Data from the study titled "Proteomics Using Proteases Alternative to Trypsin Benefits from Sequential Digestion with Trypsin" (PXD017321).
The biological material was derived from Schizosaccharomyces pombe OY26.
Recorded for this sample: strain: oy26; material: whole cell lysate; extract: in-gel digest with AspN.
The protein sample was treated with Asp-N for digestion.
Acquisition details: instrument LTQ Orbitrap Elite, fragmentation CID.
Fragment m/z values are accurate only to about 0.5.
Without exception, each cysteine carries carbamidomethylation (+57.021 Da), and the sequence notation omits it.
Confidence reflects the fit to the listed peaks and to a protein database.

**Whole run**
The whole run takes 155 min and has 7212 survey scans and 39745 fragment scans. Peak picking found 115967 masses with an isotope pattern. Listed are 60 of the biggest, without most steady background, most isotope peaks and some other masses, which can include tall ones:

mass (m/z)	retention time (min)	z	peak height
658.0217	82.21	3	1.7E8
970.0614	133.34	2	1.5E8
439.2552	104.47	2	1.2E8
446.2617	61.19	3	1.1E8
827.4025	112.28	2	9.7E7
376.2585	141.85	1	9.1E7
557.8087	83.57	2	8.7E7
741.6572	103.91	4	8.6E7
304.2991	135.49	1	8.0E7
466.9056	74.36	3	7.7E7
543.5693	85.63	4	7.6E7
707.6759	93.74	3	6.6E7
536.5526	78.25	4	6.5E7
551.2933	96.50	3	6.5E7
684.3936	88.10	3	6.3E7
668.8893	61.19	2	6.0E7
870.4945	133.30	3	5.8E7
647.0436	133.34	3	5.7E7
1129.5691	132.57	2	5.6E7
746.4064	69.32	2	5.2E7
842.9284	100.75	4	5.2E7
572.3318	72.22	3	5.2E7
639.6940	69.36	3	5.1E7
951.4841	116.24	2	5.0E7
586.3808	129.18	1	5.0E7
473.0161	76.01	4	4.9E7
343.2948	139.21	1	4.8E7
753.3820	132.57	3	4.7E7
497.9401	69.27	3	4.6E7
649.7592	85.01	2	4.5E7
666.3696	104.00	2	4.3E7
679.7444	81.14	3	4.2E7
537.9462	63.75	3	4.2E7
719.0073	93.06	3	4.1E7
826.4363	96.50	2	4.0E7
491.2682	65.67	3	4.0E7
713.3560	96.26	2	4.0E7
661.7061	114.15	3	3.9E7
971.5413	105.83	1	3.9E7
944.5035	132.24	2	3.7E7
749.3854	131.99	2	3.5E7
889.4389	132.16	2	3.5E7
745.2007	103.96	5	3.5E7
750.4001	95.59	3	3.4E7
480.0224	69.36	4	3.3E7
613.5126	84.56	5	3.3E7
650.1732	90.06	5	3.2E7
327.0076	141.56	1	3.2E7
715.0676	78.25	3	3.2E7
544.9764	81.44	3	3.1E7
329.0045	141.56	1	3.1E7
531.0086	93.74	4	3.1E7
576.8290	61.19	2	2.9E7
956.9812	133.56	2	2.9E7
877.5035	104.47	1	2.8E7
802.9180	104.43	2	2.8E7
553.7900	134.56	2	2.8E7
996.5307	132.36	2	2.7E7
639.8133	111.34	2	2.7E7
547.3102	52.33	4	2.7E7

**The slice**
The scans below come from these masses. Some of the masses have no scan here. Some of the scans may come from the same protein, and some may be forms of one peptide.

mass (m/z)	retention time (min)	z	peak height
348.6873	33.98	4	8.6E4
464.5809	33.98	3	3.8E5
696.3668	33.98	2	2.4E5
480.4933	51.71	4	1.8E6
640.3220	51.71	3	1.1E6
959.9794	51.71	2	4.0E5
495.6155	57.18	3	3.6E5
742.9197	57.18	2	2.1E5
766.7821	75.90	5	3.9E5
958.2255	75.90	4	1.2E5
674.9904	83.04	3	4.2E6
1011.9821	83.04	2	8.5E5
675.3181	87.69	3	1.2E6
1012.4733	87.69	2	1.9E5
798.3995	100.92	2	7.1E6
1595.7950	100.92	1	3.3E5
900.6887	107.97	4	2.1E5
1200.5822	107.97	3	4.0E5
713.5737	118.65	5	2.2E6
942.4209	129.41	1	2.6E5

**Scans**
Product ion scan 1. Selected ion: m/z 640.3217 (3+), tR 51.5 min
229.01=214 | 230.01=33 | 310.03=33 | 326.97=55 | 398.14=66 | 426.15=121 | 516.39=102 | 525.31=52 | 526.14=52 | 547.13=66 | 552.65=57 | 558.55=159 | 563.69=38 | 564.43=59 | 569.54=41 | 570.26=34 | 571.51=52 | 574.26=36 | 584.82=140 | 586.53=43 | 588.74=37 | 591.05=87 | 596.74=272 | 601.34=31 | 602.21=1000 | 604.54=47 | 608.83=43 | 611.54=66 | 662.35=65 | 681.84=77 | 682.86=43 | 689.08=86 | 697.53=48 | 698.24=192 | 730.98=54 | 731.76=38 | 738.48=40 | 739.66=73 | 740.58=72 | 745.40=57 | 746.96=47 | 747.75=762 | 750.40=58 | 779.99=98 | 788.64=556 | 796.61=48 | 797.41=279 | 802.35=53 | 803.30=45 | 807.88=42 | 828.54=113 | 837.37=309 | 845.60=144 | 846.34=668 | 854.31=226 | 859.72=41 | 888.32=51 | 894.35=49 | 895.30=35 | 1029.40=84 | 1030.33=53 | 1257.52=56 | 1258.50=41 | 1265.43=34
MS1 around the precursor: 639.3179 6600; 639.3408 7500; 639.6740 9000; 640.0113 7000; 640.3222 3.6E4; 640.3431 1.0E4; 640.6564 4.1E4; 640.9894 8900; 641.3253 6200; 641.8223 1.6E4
Assignment: DPNVVHPETKAKGDSDPL
Confidence: confident
Other possibilities: none
Source protein: Inorganic pyrophosphatase (ppa1, P19117)
Annotated peaks: 229.01 = y2+ | 802.35 = y8+ | 516.39 = y10++ | 1257.52 = y12+ | 698.24 = y13++ | 747.75 = y14++ | 797.41 = y15++ | 854.31 = y16++ | 602.21 = y17+++ | 426.15 = b4+ | 525.31 = b5+ | 662.35 = b6+ | 888.32 = b8+ | 788.64 = b15++ | 846.34 = b16++ | 596.74 = b17+++ | 689.08 = y13-H2O++ | 837.37 = b16-H2O++ or b16-NH3++ | 1258.50 = y12+ iso1

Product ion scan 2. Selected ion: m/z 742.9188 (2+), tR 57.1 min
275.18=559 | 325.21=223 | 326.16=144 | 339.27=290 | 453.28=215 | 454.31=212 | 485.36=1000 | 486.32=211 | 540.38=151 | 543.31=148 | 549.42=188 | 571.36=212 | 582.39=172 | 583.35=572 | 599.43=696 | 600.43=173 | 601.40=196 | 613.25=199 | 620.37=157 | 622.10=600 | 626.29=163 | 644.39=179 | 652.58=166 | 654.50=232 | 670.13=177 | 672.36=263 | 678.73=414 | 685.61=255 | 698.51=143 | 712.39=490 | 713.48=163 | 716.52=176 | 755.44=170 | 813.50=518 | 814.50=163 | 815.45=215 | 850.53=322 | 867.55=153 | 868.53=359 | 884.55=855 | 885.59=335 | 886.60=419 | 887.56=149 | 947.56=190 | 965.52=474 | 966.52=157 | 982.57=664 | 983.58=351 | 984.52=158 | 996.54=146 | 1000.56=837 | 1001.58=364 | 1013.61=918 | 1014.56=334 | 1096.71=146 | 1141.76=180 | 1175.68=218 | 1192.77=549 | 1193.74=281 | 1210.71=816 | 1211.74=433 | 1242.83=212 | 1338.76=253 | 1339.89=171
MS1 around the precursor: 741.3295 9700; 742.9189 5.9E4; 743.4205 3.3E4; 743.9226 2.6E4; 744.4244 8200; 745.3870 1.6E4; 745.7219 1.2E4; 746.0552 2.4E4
Assignment: EITKEATLNPIKQ
Confidence: confident
Other possibilities: none
Source protein: Inorganic pyrophosphatase (ppa1, P19117)
Annotated peaks: 275.18 = y2+ | 485.36 = y4+ | 599.43 = y5+ | 712.39 = y6+ | 813.50 = y7+ | 884.55 = y8+ | 1013.61 = y9+ | 1141.76 = y10+ | 571.36 = y10++ | 1242.83 = y11+ | 622.10 = y11++ | 678.73 = y12++ | 601.40 = b5+ | 672.36 = b6+ | 886.60 = b8+ | 1000.56 = b9+ | 549.42 = b10++ | 1210.71 = b11+ | 1338.76 = b12+ | 582.39 = y5-NH3+ | 867.55 = y8-NH3+ | 996.54 = y9-NH3+ | 583.35 = b5-H2O+ | 755.44 = b7-H2O+ | 868.53 = b8-H2O+ | 982.57 = b9-H2O+ | 644.39 = a6+ | 486.32 = y4+ iso1 | 600.43 = y5+ iso1 | 713.48 = y6+ iso1 | 814.50 = y7+ iso1 | 885.59 = y8+ iso1 | 887.56 = b8+ iso1 | 983.58 = b9-H2O+ iso1 | 1001.58 = b9+ iso1 | 1014.56 = y9+ iso1 | 1211.74 = b11+ iso1 | 1339.89 = b12+ iso1

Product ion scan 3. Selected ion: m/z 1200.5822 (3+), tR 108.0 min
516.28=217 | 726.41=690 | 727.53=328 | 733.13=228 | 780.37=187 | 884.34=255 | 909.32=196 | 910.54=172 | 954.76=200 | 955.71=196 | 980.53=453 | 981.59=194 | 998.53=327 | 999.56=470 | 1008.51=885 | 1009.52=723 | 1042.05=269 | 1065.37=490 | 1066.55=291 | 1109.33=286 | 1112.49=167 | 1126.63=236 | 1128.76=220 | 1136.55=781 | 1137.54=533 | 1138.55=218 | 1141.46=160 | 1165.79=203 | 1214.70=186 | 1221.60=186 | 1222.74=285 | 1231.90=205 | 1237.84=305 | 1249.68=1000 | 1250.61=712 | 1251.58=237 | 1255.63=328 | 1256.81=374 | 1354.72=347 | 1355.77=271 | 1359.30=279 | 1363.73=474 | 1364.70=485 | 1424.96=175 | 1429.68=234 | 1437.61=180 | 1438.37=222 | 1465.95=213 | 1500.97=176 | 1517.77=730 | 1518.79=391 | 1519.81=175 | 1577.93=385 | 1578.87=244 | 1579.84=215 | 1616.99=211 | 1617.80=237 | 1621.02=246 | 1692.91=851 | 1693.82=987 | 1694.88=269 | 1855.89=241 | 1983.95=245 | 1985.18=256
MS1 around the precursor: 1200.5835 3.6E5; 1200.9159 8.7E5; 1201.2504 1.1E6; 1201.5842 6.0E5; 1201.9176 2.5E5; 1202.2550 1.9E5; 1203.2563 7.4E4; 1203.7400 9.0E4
Assignment: [+42.0106]-SEYTTREVGALNTLDYQVYVEKNGTPISSWH
Confidence: confident
Other possibilities: none
Source protein: Inorganic pyrophosphatase (ppa1, P19117)
Annotated peaks: 516.28 = y4+ | 726.41 = y6+ | 884.34 = y8+ | 998.53 = y9+ | 1126.63 = y10+ | 1255.63 = y11+ | 1354.72 = y12+ | 1517.77 = y13+ | 1616.99 = y14+ | 954.76 = y16++ | 780.37 = b6+ | 909.32 = b7+ | 1008.51 = b8+ | 1136.55 = b10+ | 1249.68 = b11+ | 1363.73 = b12+ | 733.13 = b13++ | 1577.93 = b14+ | 1692.91 = b15+ | 1855.89 = b16+ | 1983.95 = b17+ | 1042.05 = b18++ | 1237.84 = b21++ | 1437.61 = b25++ | 1621.02 = b29-H2O++ | 980.53 = y9-H2O+ or a8+ | 727.53 = y6+ iso1 | 1009.52 = b8+ iso1 | 1137.54 = b10+ iso1 | 1250.61 = b11+ iso1 | 1355.77 = y12+ iso1 | 1364.70 = b12+ iso1 | 1518.79 = y13+ iso1 | 1578.87 = b14+ iso1 | 1617.80 = y14+ iso1 | 1693.82 = b15+ iso1

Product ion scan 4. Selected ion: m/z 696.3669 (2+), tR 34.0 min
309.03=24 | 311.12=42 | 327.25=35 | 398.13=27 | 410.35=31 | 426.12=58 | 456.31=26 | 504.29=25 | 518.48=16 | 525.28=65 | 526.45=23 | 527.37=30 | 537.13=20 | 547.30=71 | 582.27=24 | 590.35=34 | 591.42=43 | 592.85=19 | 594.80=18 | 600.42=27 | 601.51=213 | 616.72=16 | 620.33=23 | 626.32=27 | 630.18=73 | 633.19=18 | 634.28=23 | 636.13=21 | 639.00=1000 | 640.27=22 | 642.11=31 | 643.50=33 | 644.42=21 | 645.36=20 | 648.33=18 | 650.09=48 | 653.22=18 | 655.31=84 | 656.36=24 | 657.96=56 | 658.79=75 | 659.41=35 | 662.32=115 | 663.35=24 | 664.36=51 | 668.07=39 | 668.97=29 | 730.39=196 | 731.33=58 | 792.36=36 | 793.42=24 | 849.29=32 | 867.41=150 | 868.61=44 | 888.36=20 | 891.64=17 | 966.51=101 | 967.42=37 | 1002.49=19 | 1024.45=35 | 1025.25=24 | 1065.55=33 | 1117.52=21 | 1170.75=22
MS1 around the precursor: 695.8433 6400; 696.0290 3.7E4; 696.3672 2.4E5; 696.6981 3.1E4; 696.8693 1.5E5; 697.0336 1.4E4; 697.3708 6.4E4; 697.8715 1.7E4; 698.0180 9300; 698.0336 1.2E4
Relative to scan 1, this peptide measures about 527.22 Da lighter. The peaks in common include that scan's b4+, b5+, b6+ and b8+. Shifted by that mass, divided by the ion's charge: scan 1's y12+ to 730.39 (y7+ here), y16++ to 590.35 (y11++ here).
Assignment: DPNVVHPETKAKG
Confidence: confident
Other possibilities: none
Source protein: Inorganic pyrophosphatase (ppa1, P19117)
Annotated peaks: 504.29 = y5+ | 730.39 = y7+ | 867.41 = y8+ | 966.51 = y9+ | 1065.55 = y10+ | 590.35 = y11++ | 639.00 = y12++ | 327.25 = b3+ | 426.12 = b4+ | 525.28 = b5+ | 662.32 = b6+ | 888.36 = b8+ | 1117.52 = b10+ | 309.03 = b3-H2O+ | 398.13 = a4+ | 634.28 = a6+ | 526.45 = b5+ iso1 | 663.35 = b6+ iso1 | 967.42 = y9+ iso1

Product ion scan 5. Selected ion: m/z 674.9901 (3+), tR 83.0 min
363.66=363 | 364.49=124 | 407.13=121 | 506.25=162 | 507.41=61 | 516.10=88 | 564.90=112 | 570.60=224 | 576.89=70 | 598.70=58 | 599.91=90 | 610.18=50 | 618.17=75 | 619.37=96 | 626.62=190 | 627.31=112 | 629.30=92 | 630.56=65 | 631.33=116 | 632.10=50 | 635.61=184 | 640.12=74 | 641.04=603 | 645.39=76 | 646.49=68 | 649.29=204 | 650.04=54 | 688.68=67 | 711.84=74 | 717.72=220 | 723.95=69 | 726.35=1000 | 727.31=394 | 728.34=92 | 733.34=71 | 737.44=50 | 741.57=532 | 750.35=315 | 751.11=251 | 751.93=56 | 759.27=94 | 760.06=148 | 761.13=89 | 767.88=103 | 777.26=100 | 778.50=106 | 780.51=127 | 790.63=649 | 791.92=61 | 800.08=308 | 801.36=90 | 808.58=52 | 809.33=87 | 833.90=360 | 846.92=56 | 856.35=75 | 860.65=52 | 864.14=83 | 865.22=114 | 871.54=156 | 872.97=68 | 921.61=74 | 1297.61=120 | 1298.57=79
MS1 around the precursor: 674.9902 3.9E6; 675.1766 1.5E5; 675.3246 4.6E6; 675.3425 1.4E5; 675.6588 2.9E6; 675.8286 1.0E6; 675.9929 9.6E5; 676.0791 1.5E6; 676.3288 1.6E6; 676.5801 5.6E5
Against scan 3, this peptide measures about 1576.78 Da lighter. Recurring here: scan 3's y4+ and y6+. Moved by the same mass, divided by the ion's charge: that scan's b17+ to 407.13 (b3+ here), b25++ to 649.29 (b11++ here).
Assignment: DYQVYVEKNGTPISSWH
Confidence: confident
Other possibilities: none
Source protein: Inorganic pyrophosphatase (ppa1, P19117)
Annotated peaks: 516.10 = y4+ | 629.30 = y5+ | 726.35 = y6+ | 363.66 = y6++ | 759.27 = y13++ | 872.97 = y15++ | 407.13 = b3+ | 506.25 = b4+ | 570.60 = b9++ | 598.70 = b10++ | 1297.61 = b11+ | 649.29 = b11++ | 619.37 = y11-H2O++ | 800.08 = y14-H2O++ | 864.14 = y15-H2O++ | 750.35 = b6-H2O+ or y13-H2O++ | 809.33 = y7-H2O+ or y14++ | 507.41 = b4+ iso1 | 727.31 = y6+ iso1 | 1298.57 = b11+ iso1

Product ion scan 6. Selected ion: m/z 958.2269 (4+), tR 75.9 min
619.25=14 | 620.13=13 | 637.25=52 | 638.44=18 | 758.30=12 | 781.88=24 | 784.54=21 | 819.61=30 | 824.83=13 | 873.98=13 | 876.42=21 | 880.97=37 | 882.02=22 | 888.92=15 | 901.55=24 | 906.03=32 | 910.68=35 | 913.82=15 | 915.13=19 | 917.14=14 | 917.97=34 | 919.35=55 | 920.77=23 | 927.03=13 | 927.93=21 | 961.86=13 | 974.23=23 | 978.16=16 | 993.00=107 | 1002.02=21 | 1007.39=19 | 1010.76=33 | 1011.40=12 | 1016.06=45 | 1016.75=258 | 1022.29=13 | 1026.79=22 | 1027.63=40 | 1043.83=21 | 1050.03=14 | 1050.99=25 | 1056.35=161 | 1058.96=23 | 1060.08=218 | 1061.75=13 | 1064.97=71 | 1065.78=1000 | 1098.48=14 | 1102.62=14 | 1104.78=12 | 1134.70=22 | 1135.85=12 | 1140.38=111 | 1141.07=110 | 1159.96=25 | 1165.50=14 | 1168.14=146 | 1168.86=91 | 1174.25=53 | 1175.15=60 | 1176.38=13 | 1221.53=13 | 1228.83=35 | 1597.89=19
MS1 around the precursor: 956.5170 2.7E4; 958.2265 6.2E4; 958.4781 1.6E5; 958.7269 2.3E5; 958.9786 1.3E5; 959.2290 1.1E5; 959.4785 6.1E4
Assignment: DTKKGKLRFVRNCFPHHGYIWNYGAFPQTYE
Confidence: probable
Other possibilities: none
Source protein: Inorganic pyrophosphatase (ppa1, P19117)
Annotated peaks: 637.25 = y5+ | 784.54 = y6+ | 993.00 = b16++ | 1140.38 = b28+++ | 910.68 = b8-NH3+ | 1168.14 = b29-H2O+++ | 638.44 = y5+ iso1

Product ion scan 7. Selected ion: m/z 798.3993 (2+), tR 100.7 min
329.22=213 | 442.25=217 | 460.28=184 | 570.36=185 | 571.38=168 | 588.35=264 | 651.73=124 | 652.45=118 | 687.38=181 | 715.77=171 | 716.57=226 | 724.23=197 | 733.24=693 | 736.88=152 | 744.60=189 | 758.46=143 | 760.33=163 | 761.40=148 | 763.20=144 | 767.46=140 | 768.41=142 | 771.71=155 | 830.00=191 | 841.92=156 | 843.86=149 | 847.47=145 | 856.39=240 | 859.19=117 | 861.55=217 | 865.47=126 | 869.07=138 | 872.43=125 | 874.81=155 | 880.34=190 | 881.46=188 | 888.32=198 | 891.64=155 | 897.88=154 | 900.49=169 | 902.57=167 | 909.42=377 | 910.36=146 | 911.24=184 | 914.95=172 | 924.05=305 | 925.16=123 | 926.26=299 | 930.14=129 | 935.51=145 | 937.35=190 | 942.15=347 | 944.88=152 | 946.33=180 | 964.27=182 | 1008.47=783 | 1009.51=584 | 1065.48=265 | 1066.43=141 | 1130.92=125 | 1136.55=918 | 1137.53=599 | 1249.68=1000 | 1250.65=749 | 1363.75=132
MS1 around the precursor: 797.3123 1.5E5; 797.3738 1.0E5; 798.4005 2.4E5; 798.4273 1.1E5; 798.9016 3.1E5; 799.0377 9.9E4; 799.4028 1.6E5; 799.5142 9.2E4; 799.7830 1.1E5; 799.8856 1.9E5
Compared with scan 3, this peptide measures about 2003.94 Da lighter. Shared peaks include scan 3's b7+, b8+, b10+, b11+ and b12+.
Assignment: [+42.0106]-SEYTTREVGALNTL
Confidence: confident
Other possibilities: none
Source protein: Inorganic pyrophosphatase (ppa1, P19117)
Annotated peaks: 460.28 = y4+ | 588.35 = y6+ | 687.38 = y7+ | 909.42 = b7+ | 1008.47 = b8+ | 1065.48 = b9+ | 1136.55 = b10+ | 1249.68 = b11+ | 1363.75 = b12+ | 329.22 = y3-H2O+ | 442.25 = y4-H2O+ | 570.36 = y6-H2O+ | 910.36 = b7+ iso1 | 1009.51 = b8+ iso1 | 1066.43 = b9+ iso1 | 1137.53 = b10+ iso1 | 1250.65 = b11+ iso1

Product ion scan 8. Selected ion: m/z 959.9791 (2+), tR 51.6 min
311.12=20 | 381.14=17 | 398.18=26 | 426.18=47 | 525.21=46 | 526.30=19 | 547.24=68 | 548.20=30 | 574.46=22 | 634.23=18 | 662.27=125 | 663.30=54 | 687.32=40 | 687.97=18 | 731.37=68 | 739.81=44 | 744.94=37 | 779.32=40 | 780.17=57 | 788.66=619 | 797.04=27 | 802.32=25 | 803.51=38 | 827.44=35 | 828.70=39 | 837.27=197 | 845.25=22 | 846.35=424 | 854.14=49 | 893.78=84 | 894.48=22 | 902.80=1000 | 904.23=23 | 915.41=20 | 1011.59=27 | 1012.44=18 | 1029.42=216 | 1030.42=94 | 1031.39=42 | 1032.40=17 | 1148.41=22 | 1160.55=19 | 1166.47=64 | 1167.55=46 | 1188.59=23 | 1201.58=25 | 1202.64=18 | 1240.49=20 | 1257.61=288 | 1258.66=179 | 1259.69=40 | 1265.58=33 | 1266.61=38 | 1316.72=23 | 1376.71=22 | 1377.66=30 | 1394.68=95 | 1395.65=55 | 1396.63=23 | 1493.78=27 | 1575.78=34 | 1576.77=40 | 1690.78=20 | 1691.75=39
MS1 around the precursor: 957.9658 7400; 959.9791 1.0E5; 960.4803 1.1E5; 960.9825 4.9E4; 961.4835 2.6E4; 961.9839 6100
Same neutral mass as scan 1, at another charge and at about the same time. The peaks in common include scan 1's b5+, b6+, b15++, b16++, y8+, y12+, y15++ and y16++.
Assignment: DPNVVHPETKAKGDSDPL
Confidence: confident
Other possibilities: none
Source protein: Inorganic pyrophosphatase (ppa1, P19117)
Annotated peaks: 802.32 = y8+ | 1257.61 = y12+ | 1394.68 = y13+ | 1493.78 = y14+ | 797.04 = y15++ | 854.14 = y16++ | 902.80 = y17++ | 426.18 = b4+ | 525.21 = b5+ | 662.27 = b6+ | 1188.59 = b11+ | 1316.72 = b12+ | 788.66 = b15++ | 1690.78 = b16+ | 846.35 = b16++ | 1376.71 = y13-H2O+ | 1377.66 = y13-NH3+ | 398.18 = a4+ | 526.30 = b5+ iso1 | 663.30 = b6+ iso1 | 1258.66 = y12+ iso1 | 1395.65 = y13+ iso1

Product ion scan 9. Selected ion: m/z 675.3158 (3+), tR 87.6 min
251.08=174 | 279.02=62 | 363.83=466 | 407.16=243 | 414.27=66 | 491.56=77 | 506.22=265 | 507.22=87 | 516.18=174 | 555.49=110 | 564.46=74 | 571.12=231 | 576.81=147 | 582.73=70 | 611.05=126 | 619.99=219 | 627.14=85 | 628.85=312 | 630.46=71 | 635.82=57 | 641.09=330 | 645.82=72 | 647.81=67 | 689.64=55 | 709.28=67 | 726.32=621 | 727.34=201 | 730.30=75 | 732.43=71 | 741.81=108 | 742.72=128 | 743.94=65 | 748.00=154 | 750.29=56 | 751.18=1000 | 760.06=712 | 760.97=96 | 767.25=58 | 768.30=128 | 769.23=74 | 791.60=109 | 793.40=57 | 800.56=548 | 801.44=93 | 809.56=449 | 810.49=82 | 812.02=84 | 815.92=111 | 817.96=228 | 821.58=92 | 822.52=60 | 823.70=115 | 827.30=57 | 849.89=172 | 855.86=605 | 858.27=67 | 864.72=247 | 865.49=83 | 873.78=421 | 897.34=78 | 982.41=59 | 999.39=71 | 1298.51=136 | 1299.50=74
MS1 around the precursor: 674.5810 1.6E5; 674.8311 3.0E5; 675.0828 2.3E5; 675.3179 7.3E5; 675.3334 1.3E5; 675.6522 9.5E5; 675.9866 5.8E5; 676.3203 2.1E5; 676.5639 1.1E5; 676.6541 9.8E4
Against scan 5, the neutral mass is about 0.98 Da heavier. Shared peaks include scan 5's b3+, b4+, y4+, y6+ and y6++.
Assignment: DYQVYVEKN[+0.9840]GTPISSWH
Confidence: confident
Other possibilities: none
Source protein: Inorganic pyrophosphatase (ppa1, P19117)
Annotated peaks: 516.18 = y4+ | 726.32 = y6+ | 363.83 = y6++ | 827.30 = y7+ | 414.27 = y7++ | 999.39 = y9+ | 564.46 = y10++ | 628.85 = y11++ | 760.06 = y13++ | 809.56 = y14++ | 873.78 = y15++ | 582.73 = y15+++ | 279.02 = b2+ | 407.16 = b3+ | 506.22 = b4+ | 768.30 = b6+ | 897.34 = b7+ | 571.12 = b9++ | 1298.51 = b11+ | 982.41 = y9-NH3+ | 619.99 = y11-H2O++ | 800.56 = y14-H2O++ | 750.29 = b6-H2O+ | 251.08 = a2+ | 507.22 = b4+ iso1 | 727.34 = y6+ iso1 | 769.23 = b6+ iso1 | 1299.50 = b11+ iso1

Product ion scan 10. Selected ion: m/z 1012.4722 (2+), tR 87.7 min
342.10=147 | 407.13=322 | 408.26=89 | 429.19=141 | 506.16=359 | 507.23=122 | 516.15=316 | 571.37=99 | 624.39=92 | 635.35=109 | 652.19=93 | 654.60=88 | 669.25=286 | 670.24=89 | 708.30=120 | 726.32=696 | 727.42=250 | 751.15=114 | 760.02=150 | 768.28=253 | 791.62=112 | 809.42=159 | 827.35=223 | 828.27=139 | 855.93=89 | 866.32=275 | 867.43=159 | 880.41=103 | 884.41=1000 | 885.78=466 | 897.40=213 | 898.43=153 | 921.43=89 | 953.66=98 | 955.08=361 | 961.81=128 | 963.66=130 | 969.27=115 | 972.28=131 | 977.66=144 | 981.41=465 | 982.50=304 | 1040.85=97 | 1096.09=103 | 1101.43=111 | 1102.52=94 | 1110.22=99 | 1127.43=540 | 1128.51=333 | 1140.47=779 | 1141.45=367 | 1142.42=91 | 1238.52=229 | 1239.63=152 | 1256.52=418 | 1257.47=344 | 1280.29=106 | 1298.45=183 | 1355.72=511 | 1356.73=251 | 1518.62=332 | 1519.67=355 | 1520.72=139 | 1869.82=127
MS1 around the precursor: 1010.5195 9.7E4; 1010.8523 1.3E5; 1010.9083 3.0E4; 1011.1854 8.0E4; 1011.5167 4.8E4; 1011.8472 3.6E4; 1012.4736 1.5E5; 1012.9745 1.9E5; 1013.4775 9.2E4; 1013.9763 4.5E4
The same neutral mass as scan 9, at another charge and at about the same time. Shared peaks include that scan's b4+, b6+, b7+, b11+, y4+, y6+, y7+ and y13++.
Assignment: DYQVYVEKN[+0.9840]GTPISSWH
Confidence: confident
Other possibilities: none
Source protein: Inorganic pyrophosphatase (ppa1, P19117)
Annotated peaks: 342.10 = y2+ | 429.19 = y3+ | 516.15 = y4+ | 726.32 = y6+ | 827.35 = y7+ | 884.41 = y8+ | 1127.43 = y10+ | 1256.52 = y11+ | 1355.72 = y12+ | 1518.62 = y13+ | 760.02 = y13++ | 955.08 = y16++ | 407.13 = b3+ | 506.16 = b4+ | 669.25 = b5+ | 768.28 = b6+ | 897.40 = b7+ | 1140.47 = b9+ | 1298.45 = b11+ | 708.30 = y6-H2O+ | 866.32 = y8-H2O+ | 1238.52 = y11-H2O+ | 652.19 = b5-NH3+ | 880.41 = b7-NH3+ | 809.42 = y14++ or y7-H2O+ | 408.26 = b3+ iso1 | 507.23 = b4+ iso1 | 670.24 = b5+ iso1 | 727.42 = y6+ iso1 | 828.27 = y7+ iso1 | 867.43 = y8-H2O+ iso1 | 898.43 = b7+ iso1 | 1128.51 = y10+ iso1 | 1141.45 = b9+ iso1 | 1239.63 = y11-H2O+ iso1 | 1257.47 = y11+ iso1 | 1356.73 = y12+ iso1 | 1519.67 = y13+ iso1

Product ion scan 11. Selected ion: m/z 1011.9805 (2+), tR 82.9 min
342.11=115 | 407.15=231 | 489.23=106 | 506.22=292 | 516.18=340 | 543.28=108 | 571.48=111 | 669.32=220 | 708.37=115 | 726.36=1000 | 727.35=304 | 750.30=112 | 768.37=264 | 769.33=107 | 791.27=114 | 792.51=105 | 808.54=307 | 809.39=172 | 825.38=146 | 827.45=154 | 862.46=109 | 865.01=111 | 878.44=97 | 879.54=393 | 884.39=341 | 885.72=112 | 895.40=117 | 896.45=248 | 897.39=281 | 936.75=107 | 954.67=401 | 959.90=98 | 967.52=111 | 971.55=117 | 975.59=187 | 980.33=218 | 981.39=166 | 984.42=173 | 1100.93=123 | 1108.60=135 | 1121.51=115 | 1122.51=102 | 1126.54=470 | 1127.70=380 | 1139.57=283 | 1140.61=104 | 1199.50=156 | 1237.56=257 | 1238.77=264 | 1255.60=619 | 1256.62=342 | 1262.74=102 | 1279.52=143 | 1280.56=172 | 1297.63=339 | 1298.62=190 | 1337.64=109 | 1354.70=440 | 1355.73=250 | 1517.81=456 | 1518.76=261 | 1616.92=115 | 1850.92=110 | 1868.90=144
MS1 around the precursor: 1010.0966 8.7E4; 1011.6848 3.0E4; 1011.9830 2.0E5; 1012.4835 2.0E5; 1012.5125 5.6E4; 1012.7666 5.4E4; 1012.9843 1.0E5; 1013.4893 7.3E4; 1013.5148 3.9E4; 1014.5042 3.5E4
The same neutral mass as scan 5, at another charge and at about the same time. The peaks in common include that scan's b3+, b4+, b11+, y4+ and y6+.
Assignment: DYQVYVEKNGTPISSWH
Confidence: confident
Other possibilities: none
Source protein: Inorganic pyrophosphatase (ppa1, P19117)
Annotated peaks: 342.11 = y2+ | 516.18 = y4+ | 726.36 = y6+ | 827.45 = y7+ | 884.39 = y8+ | 1126.54 = y10+ | 1255.60 = y11+ | 1354.70 = y12+ | 1517.81 = y13+ | 1616.92 = y14+ | 954.67 = y16++ | 407.15 = b3+ | 506.22 = b4+ | 669.32 = b5+ | 768.37 = b6+ | 897.39 = b7+ | 1139.57 = b9+ | 1297.63 = b11+ | 708.37 = y6-H2O+ | 1108.60 = y10-H2O+ | 1237.56 = y11-H2O+ | 1337.64 = y12-NH3+ | 489.23 = b4-NH3+ | 750.30 = b6-H2O+ | 1121.51 = b9-H2O+ | 1279.52 = b11-H2O+ | 1280.56 = b11-NH3+ | 1850.92 = b16-NH3+ | 727.35 = y6+ iso1 | 769.33 = b6+ iso1 | 1127.70 = y10+ iso1 | 1140.61 = b9+ iso1 | 1256.62 = y11+ iso1 | 1298.62 = b11+ iso1 | 1355.73 = y12+ iso1 | 1518.76 = y13+ iso1

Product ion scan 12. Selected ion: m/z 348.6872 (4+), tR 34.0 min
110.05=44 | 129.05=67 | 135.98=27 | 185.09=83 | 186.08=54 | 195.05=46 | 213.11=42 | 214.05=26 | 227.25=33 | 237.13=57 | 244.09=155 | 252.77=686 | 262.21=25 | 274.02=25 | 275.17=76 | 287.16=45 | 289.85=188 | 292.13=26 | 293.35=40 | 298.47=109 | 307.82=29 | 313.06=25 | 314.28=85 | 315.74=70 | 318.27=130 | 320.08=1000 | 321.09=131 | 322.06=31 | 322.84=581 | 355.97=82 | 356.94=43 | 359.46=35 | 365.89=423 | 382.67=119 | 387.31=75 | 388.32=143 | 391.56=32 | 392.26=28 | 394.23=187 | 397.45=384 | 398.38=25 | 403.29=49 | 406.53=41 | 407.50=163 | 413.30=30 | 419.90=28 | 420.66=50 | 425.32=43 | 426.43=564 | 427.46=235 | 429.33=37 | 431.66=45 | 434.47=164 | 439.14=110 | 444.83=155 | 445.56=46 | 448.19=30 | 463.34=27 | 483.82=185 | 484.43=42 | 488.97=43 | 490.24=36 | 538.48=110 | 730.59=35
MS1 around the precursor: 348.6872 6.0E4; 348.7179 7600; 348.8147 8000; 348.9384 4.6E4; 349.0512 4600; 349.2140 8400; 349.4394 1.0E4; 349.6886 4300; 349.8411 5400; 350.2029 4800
Relative to scan 1, this peptide measures about 527.22 Da lighter. Moved by the same mass, divided by the ion's charge: that scan's y8+ to 275.17 (y3+ here), y10++ to 252.77 (y5++ here), y13++ to 434.47 (y8++ here), y14++ to 483.82 (y9++ here).
Assignment: DPNVVHPETKAKG
Confidence: confident
Other possibilities: none
Source protein: Inorganic pyrophosphatase (ppa1, P19117)
Annotated peaks: 275.17 = y3+ | 403.29 = y4+ | 252.77 = y5++ | 365.89 = y7++ | 434.47 = y8++ | 289.85 = y8+++ | 483.82 = y9++ | 355.97 = y10+++ | 394.23 = y11+++ | 213.11 = b2+ | 444.83 = b8++ | 195.05 = b2-H2O+ | 185.09 = a2+ | 322.84 = b6-H2O++ or y9+++ | 426.43 = y12+++ or b4+ | 110.05 = immonium H

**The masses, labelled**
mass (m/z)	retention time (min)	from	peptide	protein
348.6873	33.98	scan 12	DPNVVHPETKAKG	ppa1
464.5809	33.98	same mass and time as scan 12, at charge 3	DPNVVHPETKAKG	ppa1
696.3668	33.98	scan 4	DPNVVHPETKAKG	ppa1
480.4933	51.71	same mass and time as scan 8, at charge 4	DPNVVHPETKAKGDSDPL	ppa1
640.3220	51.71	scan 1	DPNVVHPETKAKGDSDPL	ppa1
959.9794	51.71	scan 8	DPNVVHPETKAKGDSDPL	ppa1
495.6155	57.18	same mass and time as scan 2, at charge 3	EITKEATLNPIKQ	ppa1
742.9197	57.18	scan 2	EITKEATLNPIKQ	ppa1
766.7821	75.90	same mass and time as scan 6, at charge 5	DTKKGKLRFVRNCFPHHGYIWNYGAFPQTYE	ppa1
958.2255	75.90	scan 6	DTKKGKLRFVRNCFPHHGYIWNYGAFPQTYE	ppa1
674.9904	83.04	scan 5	DYQVYVEKNGTPISSWH	ppa1
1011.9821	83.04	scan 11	DYQVYVEKNGTPISSWH	ppa1
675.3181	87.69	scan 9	DYQVYVEKN[+0.9840]GTPISSWH	ppa1
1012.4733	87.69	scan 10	DYQVYVEKN[+0.9840]GTPISSWH	ppa1
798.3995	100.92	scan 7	[+42.0106]-SEYTTREVGALNTL	ppa1
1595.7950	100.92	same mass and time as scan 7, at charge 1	[+42.0106]-SEYTTREVGALNTL	ppa1
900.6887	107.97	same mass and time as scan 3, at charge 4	[+42.0106]-SEYTTREVGALNTLDYQVYVEKNGTPISSWH	ppa1
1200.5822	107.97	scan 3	[+42.0106]-SEYTTREVGALNTLDYQVYVEKNGTPISSWH	ppa1
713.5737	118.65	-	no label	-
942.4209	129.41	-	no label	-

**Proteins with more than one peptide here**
- Scans 1, 2, 3, 4, 5, 6, 7, 8, 9, 10, 11 and 12: 7 peptides of Inorganic pyrophosphatase (ppa1, P19117). These scans cover residues 2-32 and 60-121 of its 289 residues.